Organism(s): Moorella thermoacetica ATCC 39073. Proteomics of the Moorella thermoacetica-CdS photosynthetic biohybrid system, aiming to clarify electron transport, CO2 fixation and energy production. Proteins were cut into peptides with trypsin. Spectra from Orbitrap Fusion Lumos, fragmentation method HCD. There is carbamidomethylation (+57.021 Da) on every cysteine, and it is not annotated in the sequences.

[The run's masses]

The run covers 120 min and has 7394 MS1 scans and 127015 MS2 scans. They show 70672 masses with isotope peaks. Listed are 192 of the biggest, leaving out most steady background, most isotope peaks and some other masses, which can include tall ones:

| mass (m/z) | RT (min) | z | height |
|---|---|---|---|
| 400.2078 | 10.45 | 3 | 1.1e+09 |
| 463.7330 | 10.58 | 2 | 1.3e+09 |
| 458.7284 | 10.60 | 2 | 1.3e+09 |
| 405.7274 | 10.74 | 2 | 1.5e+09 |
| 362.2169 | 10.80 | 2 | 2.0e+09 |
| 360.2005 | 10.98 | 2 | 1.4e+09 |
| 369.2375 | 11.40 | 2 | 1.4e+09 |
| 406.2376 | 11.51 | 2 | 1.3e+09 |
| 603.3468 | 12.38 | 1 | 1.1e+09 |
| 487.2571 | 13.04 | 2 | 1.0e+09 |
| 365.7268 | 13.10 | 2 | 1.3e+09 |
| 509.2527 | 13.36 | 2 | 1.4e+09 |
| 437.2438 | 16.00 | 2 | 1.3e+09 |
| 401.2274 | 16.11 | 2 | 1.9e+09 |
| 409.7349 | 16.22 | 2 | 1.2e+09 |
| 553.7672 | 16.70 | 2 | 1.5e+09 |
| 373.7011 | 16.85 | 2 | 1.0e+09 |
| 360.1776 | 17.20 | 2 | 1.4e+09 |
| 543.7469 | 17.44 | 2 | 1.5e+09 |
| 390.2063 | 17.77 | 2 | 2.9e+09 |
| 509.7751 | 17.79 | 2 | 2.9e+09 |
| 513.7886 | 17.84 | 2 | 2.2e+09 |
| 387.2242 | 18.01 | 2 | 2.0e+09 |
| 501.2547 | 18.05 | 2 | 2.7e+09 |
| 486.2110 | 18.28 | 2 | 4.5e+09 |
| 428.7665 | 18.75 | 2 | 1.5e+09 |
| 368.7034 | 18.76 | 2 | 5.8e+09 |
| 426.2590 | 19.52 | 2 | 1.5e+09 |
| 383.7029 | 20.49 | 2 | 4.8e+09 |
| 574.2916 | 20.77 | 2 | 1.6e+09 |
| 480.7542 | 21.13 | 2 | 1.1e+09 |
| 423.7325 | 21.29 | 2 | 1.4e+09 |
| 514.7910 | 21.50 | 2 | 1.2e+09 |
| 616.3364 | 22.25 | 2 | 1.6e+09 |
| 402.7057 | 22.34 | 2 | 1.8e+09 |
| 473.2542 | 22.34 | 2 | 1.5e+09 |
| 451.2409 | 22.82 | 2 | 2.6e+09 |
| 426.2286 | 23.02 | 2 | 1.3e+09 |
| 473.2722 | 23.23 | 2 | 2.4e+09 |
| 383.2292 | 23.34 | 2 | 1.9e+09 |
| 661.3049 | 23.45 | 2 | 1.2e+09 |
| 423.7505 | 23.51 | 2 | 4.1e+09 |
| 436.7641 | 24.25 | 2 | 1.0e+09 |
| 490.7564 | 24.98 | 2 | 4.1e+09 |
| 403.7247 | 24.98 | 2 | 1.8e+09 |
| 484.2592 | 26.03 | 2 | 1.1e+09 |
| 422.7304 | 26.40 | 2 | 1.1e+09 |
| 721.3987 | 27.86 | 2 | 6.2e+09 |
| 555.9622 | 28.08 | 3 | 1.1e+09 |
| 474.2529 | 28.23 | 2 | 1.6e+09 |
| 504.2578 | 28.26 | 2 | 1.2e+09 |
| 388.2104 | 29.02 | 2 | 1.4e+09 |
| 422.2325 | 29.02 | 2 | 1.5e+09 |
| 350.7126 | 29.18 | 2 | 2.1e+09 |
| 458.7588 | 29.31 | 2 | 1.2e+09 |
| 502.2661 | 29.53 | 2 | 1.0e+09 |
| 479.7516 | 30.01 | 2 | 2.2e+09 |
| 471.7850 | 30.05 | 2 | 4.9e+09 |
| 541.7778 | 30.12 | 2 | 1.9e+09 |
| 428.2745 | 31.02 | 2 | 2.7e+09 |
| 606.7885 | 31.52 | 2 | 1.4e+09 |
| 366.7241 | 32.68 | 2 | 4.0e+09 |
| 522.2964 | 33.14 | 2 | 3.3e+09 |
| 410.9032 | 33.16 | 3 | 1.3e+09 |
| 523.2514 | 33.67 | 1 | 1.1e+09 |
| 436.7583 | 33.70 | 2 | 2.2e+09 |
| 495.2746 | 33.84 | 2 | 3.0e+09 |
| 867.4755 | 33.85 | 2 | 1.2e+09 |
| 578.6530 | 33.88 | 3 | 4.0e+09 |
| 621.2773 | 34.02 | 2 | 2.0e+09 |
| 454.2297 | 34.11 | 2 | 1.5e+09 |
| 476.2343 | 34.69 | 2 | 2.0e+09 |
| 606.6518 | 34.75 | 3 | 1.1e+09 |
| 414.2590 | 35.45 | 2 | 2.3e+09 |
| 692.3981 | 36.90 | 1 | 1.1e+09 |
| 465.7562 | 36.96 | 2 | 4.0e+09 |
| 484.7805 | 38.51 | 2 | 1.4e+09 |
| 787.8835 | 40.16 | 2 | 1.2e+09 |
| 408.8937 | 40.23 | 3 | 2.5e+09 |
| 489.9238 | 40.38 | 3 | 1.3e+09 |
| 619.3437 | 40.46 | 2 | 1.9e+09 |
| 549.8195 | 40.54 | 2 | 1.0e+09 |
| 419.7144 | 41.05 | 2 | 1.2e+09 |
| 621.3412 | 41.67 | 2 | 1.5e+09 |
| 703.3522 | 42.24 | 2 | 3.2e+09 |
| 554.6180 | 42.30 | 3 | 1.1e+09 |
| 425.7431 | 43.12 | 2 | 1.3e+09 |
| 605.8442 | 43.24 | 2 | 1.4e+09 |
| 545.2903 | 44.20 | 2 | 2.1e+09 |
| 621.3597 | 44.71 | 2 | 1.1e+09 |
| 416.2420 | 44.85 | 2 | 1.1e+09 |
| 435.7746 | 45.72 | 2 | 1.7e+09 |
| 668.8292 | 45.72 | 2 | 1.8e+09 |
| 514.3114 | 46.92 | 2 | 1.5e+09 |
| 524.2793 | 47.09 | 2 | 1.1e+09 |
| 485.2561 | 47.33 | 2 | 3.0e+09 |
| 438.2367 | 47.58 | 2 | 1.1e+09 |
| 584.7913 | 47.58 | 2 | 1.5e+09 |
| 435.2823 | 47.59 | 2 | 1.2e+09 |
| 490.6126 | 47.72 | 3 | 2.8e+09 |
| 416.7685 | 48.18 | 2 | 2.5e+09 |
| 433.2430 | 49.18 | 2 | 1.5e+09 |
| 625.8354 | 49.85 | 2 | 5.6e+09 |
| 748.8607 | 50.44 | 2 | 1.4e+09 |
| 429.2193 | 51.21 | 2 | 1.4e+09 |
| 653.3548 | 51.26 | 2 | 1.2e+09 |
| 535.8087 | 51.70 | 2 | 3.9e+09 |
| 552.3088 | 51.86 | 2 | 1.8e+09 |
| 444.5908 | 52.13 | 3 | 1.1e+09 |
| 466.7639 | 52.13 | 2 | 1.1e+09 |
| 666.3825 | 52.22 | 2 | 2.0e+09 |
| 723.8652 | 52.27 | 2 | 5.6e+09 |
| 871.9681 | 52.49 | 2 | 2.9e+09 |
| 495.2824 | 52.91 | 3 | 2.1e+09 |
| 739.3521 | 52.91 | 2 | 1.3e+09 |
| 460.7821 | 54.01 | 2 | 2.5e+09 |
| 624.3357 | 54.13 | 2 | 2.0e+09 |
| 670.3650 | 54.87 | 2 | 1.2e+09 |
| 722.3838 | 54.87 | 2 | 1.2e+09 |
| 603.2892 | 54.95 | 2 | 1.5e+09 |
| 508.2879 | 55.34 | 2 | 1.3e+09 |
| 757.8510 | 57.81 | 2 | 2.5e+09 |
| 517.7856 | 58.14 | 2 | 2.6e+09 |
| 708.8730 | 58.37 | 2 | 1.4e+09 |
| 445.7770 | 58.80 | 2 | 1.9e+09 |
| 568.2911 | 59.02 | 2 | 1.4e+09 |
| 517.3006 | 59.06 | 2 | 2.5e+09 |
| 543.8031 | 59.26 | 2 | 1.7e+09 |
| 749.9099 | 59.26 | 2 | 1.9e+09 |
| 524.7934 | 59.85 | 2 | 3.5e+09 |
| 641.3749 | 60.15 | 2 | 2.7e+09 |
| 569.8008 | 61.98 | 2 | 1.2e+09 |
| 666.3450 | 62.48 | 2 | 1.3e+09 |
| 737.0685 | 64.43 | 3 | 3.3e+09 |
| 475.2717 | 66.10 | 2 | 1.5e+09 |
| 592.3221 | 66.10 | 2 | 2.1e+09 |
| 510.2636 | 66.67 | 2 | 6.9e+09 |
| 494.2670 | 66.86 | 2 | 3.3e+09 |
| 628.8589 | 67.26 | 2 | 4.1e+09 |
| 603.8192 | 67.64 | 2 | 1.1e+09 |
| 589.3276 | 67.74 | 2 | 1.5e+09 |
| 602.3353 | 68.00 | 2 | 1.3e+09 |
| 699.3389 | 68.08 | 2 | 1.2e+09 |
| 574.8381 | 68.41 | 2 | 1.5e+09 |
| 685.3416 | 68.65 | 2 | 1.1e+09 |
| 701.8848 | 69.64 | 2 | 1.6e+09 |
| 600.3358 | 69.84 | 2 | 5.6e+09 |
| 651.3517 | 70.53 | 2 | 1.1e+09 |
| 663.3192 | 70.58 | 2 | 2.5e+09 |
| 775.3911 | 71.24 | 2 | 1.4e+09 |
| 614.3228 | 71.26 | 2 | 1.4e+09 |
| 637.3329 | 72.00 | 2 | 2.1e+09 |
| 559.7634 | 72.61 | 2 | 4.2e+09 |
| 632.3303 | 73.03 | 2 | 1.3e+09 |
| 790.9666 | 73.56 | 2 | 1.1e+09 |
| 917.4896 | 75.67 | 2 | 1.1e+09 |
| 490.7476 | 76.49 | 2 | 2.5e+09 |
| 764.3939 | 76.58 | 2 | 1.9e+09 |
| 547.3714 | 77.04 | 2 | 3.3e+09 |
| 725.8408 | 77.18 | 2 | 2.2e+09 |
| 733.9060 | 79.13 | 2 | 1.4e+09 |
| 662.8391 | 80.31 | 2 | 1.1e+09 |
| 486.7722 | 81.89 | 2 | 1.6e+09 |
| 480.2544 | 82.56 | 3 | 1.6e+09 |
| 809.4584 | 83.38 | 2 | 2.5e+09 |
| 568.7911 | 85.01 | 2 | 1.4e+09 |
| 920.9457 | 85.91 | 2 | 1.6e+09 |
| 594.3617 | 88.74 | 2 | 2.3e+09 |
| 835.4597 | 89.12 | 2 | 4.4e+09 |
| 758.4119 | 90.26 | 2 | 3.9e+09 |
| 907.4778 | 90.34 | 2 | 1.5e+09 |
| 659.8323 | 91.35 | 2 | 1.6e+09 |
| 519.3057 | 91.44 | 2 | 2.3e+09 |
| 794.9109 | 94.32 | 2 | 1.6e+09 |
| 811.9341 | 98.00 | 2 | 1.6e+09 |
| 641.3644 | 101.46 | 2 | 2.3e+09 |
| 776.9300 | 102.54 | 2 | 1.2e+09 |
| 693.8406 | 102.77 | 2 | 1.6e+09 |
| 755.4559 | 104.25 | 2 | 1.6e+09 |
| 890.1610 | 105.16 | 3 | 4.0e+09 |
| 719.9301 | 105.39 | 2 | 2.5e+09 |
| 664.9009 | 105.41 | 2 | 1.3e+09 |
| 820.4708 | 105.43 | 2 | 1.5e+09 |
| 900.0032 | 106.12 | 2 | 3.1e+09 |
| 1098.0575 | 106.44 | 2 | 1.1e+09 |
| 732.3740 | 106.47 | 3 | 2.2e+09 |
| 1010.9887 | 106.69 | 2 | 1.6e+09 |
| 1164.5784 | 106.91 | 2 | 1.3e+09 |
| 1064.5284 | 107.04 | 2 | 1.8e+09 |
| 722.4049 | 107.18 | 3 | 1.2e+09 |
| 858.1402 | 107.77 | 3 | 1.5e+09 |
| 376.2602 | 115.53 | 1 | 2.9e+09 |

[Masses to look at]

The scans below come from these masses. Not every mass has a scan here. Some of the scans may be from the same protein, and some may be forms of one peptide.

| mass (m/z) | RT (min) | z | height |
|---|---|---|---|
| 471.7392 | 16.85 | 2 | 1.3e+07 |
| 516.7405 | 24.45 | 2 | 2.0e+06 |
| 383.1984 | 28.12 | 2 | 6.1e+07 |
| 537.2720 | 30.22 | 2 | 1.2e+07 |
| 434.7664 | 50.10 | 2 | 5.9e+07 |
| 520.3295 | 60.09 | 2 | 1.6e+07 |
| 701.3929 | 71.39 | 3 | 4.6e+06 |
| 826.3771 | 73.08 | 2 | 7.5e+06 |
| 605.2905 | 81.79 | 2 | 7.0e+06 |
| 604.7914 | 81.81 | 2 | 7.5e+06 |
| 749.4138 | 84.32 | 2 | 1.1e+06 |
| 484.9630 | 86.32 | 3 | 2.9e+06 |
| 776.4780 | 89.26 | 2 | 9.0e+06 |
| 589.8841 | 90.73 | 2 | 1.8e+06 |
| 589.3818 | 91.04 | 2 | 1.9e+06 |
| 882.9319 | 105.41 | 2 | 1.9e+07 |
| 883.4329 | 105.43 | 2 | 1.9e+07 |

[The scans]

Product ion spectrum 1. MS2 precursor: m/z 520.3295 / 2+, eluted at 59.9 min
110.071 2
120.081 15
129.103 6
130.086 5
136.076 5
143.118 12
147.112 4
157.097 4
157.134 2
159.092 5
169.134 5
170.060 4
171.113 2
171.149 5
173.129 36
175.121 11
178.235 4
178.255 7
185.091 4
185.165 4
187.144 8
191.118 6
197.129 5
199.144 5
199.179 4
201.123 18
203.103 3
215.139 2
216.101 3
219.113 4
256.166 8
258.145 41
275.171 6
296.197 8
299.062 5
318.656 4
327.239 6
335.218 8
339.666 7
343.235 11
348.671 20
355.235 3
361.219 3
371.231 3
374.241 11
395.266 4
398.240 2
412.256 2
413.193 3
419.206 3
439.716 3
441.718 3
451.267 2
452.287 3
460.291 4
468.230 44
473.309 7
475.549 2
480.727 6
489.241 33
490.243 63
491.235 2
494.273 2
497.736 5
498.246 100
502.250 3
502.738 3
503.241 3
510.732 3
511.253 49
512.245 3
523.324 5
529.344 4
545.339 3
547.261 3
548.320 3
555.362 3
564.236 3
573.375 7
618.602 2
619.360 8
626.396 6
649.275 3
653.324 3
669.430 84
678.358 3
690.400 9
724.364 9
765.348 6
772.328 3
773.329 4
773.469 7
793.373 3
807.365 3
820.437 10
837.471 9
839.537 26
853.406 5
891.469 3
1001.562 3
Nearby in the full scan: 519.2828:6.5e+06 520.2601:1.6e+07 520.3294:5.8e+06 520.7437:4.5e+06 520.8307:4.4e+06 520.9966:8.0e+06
Assigned peaks:
129.103,y(1)-H2O
130.086,y(1)-NH3
147.112,y(1)
173.129,a(2)
201.123,b(2)
256.166,VVG internal
258.145,b(3)
275.171,y(3)
296.197,PVV internal
335.218,y(7)++
343.235,a(4)
355.235,VVVG internal
371.231,b(4)
374.241,y(4)
395.266,PVVV internal
452.287,PVVVG internal
473.309,y(5)
523.324,PVVVGA internal
669.430,y(7)
839.537,y(9)
ID: SLGIPVVVGAK (confident)
From: Pyruvate kinase (Moth_1867, Q2RHC2)

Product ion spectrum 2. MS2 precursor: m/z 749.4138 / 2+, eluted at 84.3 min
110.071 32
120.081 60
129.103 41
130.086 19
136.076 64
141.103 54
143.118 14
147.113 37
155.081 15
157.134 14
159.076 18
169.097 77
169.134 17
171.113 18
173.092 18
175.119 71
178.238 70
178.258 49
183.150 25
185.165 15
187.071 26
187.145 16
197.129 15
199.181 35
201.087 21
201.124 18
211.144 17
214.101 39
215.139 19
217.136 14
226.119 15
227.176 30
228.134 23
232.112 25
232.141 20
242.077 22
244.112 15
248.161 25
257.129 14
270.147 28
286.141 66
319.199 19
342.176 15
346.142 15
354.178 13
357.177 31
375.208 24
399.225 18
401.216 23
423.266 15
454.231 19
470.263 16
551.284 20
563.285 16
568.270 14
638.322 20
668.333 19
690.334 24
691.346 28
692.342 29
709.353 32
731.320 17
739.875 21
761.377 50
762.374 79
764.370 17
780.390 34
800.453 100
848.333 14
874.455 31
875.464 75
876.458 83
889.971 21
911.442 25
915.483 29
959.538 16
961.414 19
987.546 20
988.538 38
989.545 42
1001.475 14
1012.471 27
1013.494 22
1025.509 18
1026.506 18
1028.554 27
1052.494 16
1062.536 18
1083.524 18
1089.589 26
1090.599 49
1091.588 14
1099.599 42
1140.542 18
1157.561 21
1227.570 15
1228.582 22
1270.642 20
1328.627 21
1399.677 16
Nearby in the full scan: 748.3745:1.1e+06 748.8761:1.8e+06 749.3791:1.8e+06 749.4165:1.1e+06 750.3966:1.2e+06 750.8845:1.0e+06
Assigned peaks:
129.103,y(1)-H2O
130.086,y(1)-NH3
147.113,y(1)
159.076,a(2)
187.071,b(2)
248.161,y(2)
286.141,b(3)
399.225,b(4)
470.263,b(5)
800.453,y(8)
915.483,y(9)
1028.554,y(10)
1099.599,y(11)
ID: DAVIALDPAGDLVTK (probable)
From: Glucosyl-3-phosphoglycerate synthase (Moth_0453, Q2RLA5)
Probably co-isolated: GSDFTLLAQQMAGR (2+, m/z 747.87): y(1) 175.119, y(2) 232.141, y(6) 690.334, y(7) 761.377, y(8) 874.455, y(9) 987.546

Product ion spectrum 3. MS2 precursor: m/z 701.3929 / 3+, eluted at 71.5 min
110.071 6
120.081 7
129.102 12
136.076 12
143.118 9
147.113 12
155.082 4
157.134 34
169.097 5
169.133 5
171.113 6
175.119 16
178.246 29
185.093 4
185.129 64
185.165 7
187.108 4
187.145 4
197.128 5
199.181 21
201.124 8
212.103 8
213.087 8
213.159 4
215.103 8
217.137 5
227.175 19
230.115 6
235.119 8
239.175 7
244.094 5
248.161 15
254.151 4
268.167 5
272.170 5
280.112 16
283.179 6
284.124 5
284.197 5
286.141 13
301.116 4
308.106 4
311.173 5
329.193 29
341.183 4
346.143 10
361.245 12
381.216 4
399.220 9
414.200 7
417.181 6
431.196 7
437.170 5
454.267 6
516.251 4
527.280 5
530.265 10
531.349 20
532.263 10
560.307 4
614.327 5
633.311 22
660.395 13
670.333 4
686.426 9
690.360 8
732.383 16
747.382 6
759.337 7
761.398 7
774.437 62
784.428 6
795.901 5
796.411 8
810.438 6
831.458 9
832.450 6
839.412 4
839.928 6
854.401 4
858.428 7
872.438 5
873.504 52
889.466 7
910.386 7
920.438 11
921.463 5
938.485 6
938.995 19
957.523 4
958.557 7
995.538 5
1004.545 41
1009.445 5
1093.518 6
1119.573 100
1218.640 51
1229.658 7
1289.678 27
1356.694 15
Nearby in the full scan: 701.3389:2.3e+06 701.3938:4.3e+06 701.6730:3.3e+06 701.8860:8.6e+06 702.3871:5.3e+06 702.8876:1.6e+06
Assigned peaks:
110.071,imm H
129.102,y(1)-H2O
147.113,y(1)
199.181,a(2)
201.124,y(2)-NH3
227.175,b(2)
670.333,y(14)-NH3++
686.426,y(8)
747.382,y(15)++
795.901,y(16)++
839.412,y(17)++
938.485,y(19)++
1356.694,y(14)
ID: LLVVSPHPDDETLGAGGLIAK (likely)
From: Glucosyl-3-phosphoglycerate synthase (Moth_0453, Q2RLA5), if the peptide is right
Probably co-isolated: IAVDMVNEGLITK (2+, m/z 701.89): b(2) 185.129, y(2) 248.161, b(3) 284.197, y(3) 361.245, b(4) 399.220, b(5) 530.265, y(5) 531.349, y(6) 660.395, y(7) 774.437, y(8) 873.504, y(9) 1004.545, y(10) 1119.573, y(11) 1218.640, y(12) 1289.678

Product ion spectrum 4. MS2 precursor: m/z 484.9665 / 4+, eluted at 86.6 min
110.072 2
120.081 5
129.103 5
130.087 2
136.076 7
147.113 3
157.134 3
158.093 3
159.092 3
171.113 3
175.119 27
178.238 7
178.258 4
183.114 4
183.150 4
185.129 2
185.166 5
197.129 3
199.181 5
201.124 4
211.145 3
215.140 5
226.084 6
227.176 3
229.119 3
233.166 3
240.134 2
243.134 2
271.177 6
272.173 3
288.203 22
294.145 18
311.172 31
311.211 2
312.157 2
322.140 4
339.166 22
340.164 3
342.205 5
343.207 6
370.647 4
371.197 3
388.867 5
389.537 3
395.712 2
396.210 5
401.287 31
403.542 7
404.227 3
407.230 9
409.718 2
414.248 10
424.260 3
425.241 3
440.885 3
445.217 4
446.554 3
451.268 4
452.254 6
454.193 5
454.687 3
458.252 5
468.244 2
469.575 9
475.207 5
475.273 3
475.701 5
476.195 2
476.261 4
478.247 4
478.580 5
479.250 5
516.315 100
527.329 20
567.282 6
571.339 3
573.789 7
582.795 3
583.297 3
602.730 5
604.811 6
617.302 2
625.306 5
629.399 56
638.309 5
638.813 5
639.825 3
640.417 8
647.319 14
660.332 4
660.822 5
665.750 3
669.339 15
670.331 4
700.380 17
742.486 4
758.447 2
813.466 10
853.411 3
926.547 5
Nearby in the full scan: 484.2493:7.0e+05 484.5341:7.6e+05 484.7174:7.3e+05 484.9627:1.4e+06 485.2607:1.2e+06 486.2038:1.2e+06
Assigned peaks: -
ID: unidentified
Part of the spectrum fits: RFPGIELILAPAR (3+, m/z 484.96): y(1) 175.119, y(3) 343.207, y(4) 414.248, b(4) 458.252, y(5) 527.329, b(5) 571.339, y(6) 640.417, b(6) 700.380, b(7) 813.466, b(8) 926.547

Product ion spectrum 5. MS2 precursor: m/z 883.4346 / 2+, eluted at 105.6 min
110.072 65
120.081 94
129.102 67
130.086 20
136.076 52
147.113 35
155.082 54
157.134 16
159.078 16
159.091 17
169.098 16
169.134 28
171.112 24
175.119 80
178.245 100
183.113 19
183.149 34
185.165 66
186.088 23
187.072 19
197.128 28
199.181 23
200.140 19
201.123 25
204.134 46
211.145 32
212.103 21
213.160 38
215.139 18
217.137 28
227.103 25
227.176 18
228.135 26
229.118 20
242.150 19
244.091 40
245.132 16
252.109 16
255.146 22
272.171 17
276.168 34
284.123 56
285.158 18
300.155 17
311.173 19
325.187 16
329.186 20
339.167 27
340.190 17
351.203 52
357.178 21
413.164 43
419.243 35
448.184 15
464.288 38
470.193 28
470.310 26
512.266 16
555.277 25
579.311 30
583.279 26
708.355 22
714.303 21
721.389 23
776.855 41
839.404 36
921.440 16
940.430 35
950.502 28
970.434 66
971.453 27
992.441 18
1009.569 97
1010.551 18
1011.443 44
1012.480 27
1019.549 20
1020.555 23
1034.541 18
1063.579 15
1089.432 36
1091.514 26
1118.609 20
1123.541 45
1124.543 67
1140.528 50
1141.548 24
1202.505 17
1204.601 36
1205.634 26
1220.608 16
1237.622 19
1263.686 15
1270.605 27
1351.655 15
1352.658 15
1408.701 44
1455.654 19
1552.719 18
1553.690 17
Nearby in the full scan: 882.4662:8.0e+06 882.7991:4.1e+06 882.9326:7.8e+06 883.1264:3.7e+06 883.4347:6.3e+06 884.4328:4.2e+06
Assigned peaks:
120.081,imm F
129.102,y(1)-H2O
130.086,y(1)-NH3
147.113,y(1)
185.165,a(2)
204.134,y(2)
213.160,b(2)
284.123,PGE internal
300.155,EGI internal
351.203,y(3)
413.164,PGEE internal
464.288,y(4)
470.193,PGEEG internal
579.311,y(5)
708.355,y(6)
776.855,y(14)++
839.404,y(7)
970.434,y(8)
1140.528,y(10)
1455.654,y(13)
1552.719,y(14)
ID: VLPGEEGIMMEDIFGK picked at isotope +1 (confident)
From: RNA-binding protein (Maut_01997, A0A5D3I5C8, Neomoorella thermoacetica)

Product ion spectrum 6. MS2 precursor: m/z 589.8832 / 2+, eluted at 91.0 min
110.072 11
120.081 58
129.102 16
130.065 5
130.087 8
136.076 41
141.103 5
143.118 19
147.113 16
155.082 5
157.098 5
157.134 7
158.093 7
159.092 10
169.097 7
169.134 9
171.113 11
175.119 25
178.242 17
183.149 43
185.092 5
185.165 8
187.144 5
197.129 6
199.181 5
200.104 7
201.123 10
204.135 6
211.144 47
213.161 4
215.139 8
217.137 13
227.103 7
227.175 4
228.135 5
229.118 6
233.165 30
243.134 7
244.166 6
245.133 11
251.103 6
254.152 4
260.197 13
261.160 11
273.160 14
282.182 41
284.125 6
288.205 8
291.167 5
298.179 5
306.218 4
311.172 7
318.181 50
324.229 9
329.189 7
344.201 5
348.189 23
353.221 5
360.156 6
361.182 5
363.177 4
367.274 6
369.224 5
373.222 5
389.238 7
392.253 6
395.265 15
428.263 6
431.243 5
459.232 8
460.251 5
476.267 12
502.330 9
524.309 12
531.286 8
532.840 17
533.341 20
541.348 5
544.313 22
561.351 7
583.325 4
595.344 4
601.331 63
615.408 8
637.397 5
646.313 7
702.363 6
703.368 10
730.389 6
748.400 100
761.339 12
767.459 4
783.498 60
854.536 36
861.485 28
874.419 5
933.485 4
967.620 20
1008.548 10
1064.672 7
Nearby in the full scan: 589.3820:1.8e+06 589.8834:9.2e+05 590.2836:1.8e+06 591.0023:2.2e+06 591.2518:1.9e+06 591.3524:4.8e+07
Assigned peaks:
129.102,y(1)-H2O
130.087,y(1)-NH3
147.113,y(1)
183.149,a(2)
211.144,b(2)
260.197,y(2)
282.182,PLA internal
306.218,b(3)-H2O
324.229,b(3)
353.221,LAPA internal
367.274,a(4)
389.238,y(3)
392.253,y(7)++
395.265,b(4)
524.309,PAILE internal
532.840,y(10)++
533.341,y(10)++ isotope
615.408,y(5)
637.397,PAILEL internal
783.498,y(7)
854.536,y(8)
967.620,y(9)
1064.672,y(10)
ID: LPLAPAILELK picked at isotope +1 (confident)
From: Glucosyl-3-phosphoglycerate synthase (Moth_0453, Q2RLA5)

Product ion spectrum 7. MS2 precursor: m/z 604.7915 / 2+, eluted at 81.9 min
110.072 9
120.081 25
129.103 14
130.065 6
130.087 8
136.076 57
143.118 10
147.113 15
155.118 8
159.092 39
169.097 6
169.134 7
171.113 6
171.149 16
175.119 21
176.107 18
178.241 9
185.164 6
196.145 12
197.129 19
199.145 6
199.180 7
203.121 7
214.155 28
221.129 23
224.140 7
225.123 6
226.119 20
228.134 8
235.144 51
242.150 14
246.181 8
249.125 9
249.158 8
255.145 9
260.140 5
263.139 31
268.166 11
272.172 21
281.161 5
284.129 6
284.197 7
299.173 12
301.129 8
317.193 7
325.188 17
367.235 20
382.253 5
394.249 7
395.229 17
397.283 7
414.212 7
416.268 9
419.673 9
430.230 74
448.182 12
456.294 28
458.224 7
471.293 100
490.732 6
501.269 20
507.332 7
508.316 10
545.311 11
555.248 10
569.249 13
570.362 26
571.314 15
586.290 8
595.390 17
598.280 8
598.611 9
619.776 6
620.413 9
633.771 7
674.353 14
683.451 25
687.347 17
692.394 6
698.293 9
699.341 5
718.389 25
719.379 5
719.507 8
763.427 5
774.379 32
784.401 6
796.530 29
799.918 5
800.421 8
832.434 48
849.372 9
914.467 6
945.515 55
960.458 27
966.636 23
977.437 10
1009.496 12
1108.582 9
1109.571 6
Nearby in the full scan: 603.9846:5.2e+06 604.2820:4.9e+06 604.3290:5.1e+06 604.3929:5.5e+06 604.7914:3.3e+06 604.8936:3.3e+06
Assigned peaks:
120.081,imm F
129.103,y(1)-H2O
130.087,y(1)-NH3
147.113,y(1)
159.092,imm W
221.129,a(2)
249.125,b(2)
430.230,y(4)
501.269,y(5)
687.347,y(6)
774.379,y(7)
960.458,y(8)
ID: FTWSWAPGEK (confident)
From: Glucosyl-3-phosphoglycerate synthase (Moth_0453, Q2RLA5)
Probably co-isolated: QLGLLIVPQVK (2+, m/z 604.39): b(2) 242.150, y(2) 246.181, b(3) 299.173, y(4) 471.293, y(5) 570.362, y(6) 683.451, y(7) 796.530, y(9) 966.636

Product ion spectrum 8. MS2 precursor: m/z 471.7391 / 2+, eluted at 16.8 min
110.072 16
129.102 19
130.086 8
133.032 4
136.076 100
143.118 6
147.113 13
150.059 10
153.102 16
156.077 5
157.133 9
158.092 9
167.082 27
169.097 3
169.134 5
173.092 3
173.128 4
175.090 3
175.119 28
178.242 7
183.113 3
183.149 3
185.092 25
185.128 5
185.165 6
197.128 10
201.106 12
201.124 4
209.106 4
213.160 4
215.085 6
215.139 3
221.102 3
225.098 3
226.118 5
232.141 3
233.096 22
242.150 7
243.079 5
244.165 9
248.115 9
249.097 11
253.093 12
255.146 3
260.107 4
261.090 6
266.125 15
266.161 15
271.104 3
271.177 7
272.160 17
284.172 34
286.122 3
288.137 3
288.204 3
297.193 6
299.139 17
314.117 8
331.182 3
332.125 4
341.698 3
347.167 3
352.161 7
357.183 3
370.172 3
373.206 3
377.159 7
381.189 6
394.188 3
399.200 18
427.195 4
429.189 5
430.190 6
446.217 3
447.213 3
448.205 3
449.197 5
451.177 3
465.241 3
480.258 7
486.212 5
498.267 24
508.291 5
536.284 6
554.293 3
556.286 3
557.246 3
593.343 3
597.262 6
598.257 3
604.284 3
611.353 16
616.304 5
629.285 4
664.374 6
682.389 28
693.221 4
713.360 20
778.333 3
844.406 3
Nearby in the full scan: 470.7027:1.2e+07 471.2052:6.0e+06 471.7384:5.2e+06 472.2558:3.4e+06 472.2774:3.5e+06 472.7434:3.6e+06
Assigned peaks:
110.072,imm H
129.102,y(1)-H2O
130.086,y(1)-NH3
147.113,y(1)
233.096,a(2)
243.079,b(2)-H2O
261.090,b(2)
266.161,y(2)-H2O
284.172,y(2)
314.117,b(3)-H2O
332.125,b(3)
341.698,y(6)++
352.161,VDH internal
381.189,y(3)-H2O
399.200,y(3)
480.258,y(4)-H2O
498.267,y(4)
593.343,y(5)-H2O
611.353,y(5)
664.374,y(6)-H2O
682.389,y(6)
ID: EMALVDHK (confident)
From: RNA-binding protein (Maut_01997, A0A5D3I5C8, Neomoorella thermoacetica)

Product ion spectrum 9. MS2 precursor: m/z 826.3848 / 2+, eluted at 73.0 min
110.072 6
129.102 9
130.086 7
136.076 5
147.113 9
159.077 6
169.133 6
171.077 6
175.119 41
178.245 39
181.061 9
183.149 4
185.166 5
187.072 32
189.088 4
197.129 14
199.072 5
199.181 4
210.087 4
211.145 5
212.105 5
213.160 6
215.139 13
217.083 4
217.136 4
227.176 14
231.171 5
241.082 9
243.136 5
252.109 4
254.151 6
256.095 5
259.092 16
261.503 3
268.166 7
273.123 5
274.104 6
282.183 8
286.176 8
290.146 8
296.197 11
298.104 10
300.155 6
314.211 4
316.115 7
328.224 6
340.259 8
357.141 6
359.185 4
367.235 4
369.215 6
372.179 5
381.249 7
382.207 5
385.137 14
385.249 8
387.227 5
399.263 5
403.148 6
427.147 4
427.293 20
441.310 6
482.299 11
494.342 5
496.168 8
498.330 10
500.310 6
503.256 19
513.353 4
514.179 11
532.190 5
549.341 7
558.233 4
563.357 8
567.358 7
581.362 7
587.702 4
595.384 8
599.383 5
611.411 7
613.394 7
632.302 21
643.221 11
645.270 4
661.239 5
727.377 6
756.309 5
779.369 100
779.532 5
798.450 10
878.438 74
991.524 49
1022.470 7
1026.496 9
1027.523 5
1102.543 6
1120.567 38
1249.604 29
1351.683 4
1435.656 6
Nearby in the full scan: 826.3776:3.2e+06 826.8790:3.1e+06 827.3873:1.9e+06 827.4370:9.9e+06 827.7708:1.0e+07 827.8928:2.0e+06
Assigned peaks:
159.077,GE-CO internal
175.119,y(1)
185.166,LV-CO internal
187.072,GE internal
189.088,a(2)
199.072,b(2)-H2O
213.160,LV internal
215.139,EL-CO internal
217.083,b(2)
241.082,EE-H2O internal
243.136,EL internal
256.095,b(3)-H2O
259.092,EE internal
273.123,y(2)-NH3
274.104,b(3)
290.146,y(2)
298.104,GEE-H2O internal
316.115,GEE internal
372.179,EEL internal
385.137,b(4)-H2O
403.148,b(4)
503.256,y(4)
514.179,b(5)-H2O
532.190,b(5)
632.302,y(5)
643.221,b(6)-H2O
661.239,b(6)
756.309,b(7)-H2O
779.369,y(6)
878.438,y(7)
991.524,y(8)
1102.543,y(9)-H2O
1120.567,y(9)
1249.604,y(10)
1435.656,y(12)
ID: ESGEEELVFENVDR (probable)
From: RNA-binding protein (Maut_01997, A0A5D3I5C8, Neomoorella thermoacetica)

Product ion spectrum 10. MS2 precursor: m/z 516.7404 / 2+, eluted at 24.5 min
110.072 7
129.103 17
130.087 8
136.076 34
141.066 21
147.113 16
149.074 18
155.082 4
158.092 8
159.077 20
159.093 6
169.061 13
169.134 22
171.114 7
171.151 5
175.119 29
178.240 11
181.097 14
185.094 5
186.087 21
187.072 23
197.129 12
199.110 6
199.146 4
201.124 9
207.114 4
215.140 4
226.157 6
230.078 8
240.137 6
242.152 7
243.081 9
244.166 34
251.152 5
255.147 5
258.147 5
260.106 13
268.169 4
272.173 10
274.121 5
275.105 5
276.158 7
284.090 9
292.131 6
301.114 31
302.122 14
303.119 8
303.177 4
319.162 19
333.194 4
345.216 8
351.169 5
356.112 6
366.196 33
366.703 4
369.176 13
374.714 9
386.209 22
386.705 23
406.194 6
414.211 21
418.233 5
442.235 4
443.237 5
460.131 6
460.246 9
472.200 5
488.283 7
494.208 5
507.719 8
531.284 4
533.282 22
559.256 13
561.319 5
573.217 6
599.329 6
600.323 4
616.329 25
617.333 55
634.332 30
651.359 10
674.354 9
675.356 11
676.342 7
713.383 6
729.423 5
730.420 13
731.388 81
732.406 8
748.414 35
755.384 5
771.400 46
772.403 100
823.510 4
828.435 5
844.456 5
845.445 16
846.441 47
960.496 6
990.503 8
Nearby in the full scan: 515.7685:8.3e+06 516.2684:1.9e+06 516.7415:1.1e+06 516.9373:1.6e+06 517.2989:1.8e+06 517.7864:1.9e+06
Assigned peaks:
158.092,y(1)-NH3
159.077,a(2)
169.061,b(2)-H2O
175.119,y(1)
187.072,b(2)
255.147,y(2)-NH3
272.173,y(2)
284.090,b(3)-H2O
366.196,y(6)++
386.209,y(3)
533.282,y(4)
616.329,y(5)-H2O
634.332,y(5)
713.383,y(6)-H2O
731.388,y(6)
ID: GEDPTFNPR (confident)
From: Glucosyl-3-phosphoglycerate synthase (Moth_0453, Q2RLA5)

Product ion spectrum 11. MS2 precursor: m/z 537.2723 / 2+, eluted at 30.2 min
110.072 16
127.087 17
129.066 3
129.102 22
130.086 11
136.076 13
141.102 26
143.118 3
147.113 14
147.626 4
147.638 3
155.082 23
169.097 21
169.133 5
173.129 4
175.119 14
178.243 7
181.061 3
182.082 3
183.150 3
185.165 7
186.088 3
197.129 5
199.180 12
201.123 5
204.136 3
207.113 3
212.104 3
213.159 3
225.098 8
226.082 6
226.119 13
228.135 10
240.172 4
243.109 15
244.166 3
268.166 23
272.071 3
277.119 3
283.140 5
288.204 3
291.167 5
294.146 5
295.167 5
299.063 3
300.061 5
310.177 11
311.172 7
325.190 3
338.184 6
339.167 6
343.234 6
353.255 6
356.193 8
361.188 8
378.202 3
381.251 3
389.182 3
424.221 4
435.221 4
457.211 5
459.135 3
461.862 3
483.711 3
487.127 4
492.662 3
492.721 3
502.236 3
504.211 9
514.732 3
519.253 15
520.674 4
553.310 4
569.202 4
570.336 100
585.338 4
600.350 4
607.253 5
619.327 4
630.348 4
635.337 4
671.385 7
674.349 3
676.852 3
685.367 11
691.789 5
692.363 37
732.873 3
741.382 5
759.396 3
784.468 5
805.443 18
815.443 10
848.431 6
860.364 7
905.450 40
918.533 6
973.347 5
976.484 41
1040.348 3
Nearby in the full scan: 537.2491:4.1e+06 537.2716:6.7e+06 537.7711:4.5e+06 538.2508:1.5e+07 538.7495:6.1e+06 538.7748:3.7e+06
Assigned peaks:
136.076,imm Y
141.102,a(2)
169.097,b(2)
175.119,y(1)
226.119,b(3)
283.140,PNA internal
288.204,y(2)
361.188,a(4)
389.182,b(4)
504.211,b(5)
553.310,y(5)-NH3
570.336,y(5)
685.367,y(6)
848.431,y(7)
905.450,y(8)
976.484,y(9)
ID: PAGYDPNAIR (confident)
From: Glucosyl-3-phosphoglycerate synthase (Moth_0453, Q2RLA5)

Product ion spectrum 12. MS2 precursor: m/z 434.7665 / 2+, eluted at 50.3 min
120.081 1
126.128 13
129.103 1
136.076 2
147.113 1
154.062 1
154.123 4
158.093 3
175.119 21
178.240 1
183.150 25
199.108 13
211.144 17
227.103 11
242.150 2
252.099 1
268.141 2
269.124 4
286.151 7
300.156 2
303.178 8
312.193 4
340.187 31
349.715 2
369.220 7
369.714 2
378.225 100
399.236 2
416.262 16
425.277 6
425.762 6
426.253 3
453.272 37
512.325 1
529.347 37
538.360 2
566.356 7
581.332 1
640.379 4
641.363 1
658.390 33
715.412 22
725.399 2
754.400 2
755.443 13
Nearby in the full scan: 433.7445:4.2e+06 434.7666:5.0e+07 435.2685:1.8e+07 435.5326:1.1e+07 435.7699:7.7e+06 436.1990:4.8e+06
Assigned peaks:
158.093,y(1)-NH3
175.119,y(1)
183.150,a(2)
199.108,PE-CO internal
211.144,b(2)
227.103,PE internal
242.150,LAG internal
286.151,y(3)-NH3
303.178,y(3)
312.193,a(3)
340.187,b(3)
369.220,y(7)-H2O++
369.714,y(7)-NH3++
378.225,y(7)++
399.236,y(4)-NH3
416.262,y(4)
425.277,a(4)
425.762,prec-H2O++
426.253,prec-NH3++
453.272,b(4)
512.325,y(5)-NH3
529.347,y(5)
538.360,a(5)
566.356,b(5)
581.332,PELLAG internal
640.379,y(6)-H2O
641.363,y(6)-NH3
658.390,y(6)
755.443,y(7)
ID: IPELLAGR (likely)

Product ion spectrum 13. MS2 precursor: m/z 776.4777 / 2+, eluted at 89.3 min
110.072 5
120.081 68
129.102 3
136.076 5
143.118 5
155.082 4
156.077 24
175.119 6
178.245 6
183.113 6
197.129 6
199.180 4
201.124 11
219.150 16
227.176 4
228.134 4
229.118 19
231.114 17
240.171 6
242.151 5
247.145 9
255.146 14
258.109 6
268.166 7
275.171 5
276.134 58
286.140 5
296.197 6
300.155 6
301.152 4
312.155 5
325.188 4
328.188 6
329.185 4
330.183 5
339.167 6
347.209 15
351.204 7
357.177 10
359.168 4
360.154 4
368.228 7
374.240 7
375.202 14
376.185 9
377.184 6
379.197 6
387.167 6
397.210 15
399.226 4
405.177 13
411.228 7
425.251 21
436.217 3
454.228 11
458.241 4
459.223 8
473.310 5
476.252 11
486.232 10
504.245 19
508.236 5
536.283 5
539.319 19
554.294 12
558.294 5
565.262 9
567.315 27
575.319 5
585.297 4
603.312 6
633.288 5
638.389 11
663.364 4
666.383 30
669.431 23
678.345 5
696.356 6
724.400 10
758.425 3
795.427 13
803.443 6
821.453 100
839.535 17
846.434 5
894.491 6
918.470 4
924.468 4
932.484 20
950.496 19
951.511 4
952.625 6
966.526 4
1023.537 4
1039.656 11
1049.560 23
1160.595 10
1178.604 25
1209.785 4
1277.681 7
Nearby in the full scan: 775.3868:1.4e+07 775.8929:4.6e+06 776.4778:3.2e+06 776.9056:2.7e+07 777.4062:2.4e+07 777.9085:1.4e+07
Against scan 1, this peptide measures about 512.30 Da heavier. The peaks in common include scan 1's y(3), y(4), y(5), y(7) and y(9).
Assigned peaks:
129.102,y(1)-H2O
201.124,y(2)-NH3
242.151,b(3)
275.171,y(3)
325.188,b(4)-H2O
374.240,y(4)
473.310,y(5)
669.431,y(7)
839.535,y(9)
952.625,y(10)
1039.656,y(11)
ID: AAVTGLSLGIPVVVGAK (probable)
From: Pyruvate kinase (Moth_1867, Q2RHC2)

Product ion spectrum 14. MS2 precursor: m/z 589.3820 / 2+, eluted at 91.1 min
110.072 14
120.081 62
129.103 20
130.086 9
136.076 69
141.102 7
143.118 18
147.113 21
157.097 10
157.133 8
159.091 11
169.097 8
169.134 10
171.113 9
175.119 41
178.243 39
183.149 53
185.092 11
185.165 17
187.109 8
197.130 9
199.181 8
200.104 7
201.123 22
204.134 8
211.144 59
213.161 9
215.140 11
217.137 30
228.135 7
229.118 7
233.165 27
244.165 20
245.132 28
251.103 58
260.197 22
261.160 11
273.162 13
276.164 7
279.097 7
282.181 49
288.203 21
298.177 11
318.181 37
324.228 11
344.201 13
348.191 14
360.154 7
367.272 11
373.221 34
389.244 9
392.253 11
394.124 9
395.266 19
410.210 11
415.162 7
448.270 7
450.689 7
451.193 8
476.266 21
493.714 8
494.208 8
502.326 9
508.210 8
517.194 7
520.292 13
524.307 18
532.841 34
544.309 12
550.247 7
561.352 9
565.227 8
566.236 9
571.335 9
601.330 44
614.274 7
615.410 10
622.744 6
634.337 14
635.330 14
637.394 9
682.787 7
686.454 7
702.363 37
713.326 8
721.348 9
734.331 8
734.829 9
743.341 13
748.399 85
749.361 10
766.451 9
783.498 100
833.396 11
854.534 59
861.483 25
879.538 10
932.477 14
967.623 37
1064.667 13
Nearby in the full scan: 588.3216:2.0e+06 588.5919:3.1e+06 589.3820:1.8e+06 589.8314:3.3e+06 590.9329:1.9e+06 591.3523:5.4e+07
Assigned peaks:
129.103,y(1)-H2O
130.086,y(1)-NH3
147.113,y(1)
183.149,a(2)
211.144,b(2)
260.197,y(2)
282.181,PLA internal
324.228,b(3)
367.272,a(4)
389.244,y(3)
392.253,y(7)++
395.266,b(4)
502.326,y(4)
524.307,PAILE internal
532.841,y(10)++
615.410,y(5)
637.394,PAILEL internal
686.454,y(6)
783.498,y(7)
854.534,y(8)
967.623,y(9)
1064.667,y(10)
ID: LPLAPAILELK (confident)
From: Glucosyl-3-phosphoglycerate synthase (Moth_0453, Q2RLA5)
Probably co-isolated: GLFIFGPVGSGK (2+, m/z 589.83): b(2) 171.113, y(2) 204.134, b(3) 318.181, y(4) 348.191, y(6) 544.309, y(7) 601.330, y(8) 748.399, y(9) 861.483

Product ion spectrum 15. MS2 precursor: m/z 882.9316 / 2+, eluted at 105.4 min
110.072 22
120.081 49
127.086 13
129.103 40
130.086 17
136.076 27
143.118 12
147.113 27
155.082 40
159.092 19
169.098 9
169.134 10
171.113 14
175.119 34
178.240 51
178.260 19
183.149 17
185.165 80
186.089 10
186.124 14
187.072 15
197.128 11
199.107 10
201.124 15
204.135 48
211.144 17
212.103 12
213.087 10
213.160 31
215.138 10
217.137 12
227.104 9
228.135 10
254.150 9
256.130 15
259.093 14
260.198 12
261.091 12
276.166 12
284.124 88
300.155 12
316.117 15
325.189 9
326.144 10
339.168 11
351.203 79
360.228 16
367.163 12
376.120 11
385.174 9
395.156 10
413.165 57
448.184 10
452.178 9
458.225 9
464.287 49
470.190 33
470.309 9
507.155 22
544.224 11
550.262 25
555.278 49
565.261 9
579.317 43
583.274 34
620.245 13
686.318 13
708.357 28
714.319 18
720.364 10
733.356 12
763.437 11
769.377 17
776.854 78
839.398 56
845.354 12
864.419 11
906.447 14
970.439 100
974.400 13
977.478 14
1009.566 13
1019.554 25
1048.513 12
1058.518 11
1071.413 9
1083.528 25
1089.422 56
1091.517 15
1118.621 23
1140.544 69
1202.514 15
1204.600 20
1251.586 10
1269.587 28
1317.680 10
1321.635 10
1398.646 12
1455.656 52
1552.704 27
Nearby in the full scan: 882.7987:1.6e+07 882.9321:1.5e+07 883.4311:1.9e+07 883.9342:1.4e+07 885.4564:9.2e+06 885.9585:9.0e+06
Assigned peaks:
120.081,imm F
129.103,y(1)-H2O
130.086,y(1)-NH3
147.113,y(1)
185.165,a(2)
186.124,y(2)-H2O
204.135,y(2)
213.160,b(2)
284.124,PGE internal
300.155,EGI internal
316.117,GEE internal
351.203,y(3)
376.120,MED internal
413.165,PGEE internal
464.287,y(4)
470.190,PGEEG internal
507.155,MMED internal
579.317,y(5)
583.274,PGEEGI internal
708.357,y(6)
776.854,y(14)++
839.398,y(7)
970.439,y(8)
1083.528,y(9)
1140.544,y(10)
1251.586,y(11)-H2O
1269.587,y(11)
1455.656,y(13)
1552.704,y(14)
ID: VLPGEEGIMMEDIFGK (confident)
From: RNA-binding protein (Maut_01997, A0A5D3I5C8, Neomoorella thermoacetica)

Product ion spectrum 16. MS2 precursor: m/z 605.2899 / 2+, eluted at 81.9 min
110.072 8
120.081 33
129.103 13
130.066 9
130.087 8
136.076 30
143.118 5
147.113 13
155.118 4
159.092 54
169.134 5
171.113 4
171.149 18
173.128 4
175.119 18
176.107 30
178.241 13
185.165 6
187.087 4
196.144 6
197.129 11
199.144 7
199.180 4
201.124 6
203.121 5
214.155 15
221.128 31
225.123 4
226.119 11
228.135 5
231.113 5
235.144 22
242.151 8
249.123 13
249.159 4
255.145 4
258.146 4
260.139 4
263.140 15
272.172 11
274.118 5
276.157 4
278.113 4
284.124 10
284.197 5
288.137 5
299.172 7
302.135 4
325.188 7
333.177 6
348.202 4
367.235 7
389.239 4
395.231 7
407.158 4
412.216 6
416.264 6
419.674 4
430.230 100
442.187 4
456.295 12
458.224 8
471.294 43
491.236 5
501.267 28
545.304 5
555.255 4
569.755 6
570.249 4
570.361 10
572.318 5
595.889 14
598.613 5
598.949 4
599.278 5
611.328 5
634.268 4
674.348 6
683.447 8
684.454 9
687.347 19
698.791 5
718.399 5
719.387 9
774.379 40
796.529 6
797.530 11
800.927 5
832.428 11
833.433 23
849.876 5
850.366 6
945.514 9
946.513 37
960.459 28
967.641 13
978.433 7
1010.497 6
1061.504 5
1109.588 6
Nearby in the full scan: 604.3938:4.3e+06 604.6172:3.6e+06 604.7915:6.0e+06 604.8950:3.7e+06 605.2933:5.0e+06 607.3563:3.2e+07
Assigned peaks:
120.081,imm F
129.103,y(1)-H2O
130.087,y(1)-NH3
147.113,y(1)
159.092,imm W
221.128,a(2)
226.119,APG internal
231.113,b(2)-H2O
249.123,b(2)
258.146,y(2)-H2O
276.157,y(2)
284.124,PGE internal
333.177,y(3)
412.216,y(4)-H2O
430.230,y(4)
501.267,y(5)
687.347,y(6)
774.379,y(7)
960.459,y(8)
1061.504,y(9)
ID: FTWSWAPGEK picked at isotope +1 (confident)
From: Glucosyl-3-phosphoglycerate synthase (Moth_0453, Q2RLA5)

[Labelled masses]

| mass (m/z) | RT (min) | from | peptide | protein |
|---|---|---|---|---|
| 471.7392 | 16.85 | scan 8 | EMALVDHK | RNA-binding protein (A0A5D3I5C8) |
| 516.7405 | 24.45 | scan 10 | GEDPTFNPR | Glucosyl-3-phosphoglycerate synthase (Q2RLA5) |
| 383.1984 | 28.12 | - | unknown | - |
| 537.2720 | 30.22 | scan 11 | PAGYDPNAIR | Glucosyl-3-phosphoglycerate synthase (Q2RLA5) |
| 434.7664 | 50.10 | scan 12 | IPELLAGR (uncertain) | - |
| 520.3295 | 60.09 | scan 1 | SLGIPVVVGAK | Pyruvate kinase (Q2RHC2) |
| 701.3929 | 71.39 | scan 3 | LLVVSPHPDDETLGAGGLIAK (uncertain) | Glucosyl-3-phosphoglycerate synthase (Q2RLA5), if the peptide is right |
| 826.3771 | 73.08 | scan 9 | ESGEEELVFENVDR | RNA-binding protein (A0A5D3I5C8) |
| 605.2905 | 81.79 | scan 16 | FTWSWAPGEK picked at isotope +1 | Glucosyl-3-phosphoglycerate synthase (Q2RLA5) |
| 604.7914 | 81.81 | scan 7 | FTWSWAPGEK | Glucosyl-3-phosphoglycerate synthase (Q2RLA5) |
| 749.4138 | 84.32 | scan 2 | DAVIALDPAGDLVTK | Glucosyl-3-phosphoglycerate synthase (Q2RLA5) |
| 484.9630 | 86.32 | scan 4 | unknown | - |
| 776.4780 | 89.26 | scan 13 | AAVTGLSLGIPVVVGAK | Pyruvate kinase (Q2RHC2) |
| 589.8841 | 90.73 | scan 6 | LPLAPAILELK picked at isotope +1 | Glucosyl-3-phosphoglycerate synthase (Q2RLA5) |
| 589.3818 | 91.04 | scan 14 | LPLAPAILELK | Glucosyl-3-phosphoglycerate synthase (Q2RLA5) |
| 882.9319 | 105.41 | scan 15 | VLPGEEGIMMEDIFGK | RNA-binding protein (A0A5D3I5C8) |
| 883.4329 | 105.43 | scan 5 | VLPGEEGIMMEDIFGK picked at isotope +1 | RNA-binding protein (A0A5D3I5C8) |

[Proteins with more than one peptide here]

- Scans 1 and 13: 2 peptides of Pyruvate kinase (Moth_1867, Q2RHC2). These scans cover residues 537-553 of its 582 residues.
- Scans 2, 6, 7, 10, 11, 14 and 16: 5 peptides of Glucosyl-3-phosphoglycerate synthase (Moth_0453, Q2RLA5). These scans cover residues 435-443, 483-493, 548-562, 616-625 and 633-642 of its 693 residues. Scan 3 may belong here too.
- Scans 5, 8, 9 and 15: 3 peptides of RNA-binding protein (Maut_01997, A0A5D3I5C8, Neomoorella thermoacetica). These scans cover residues 11-40 and 50-57 of its 63 residues.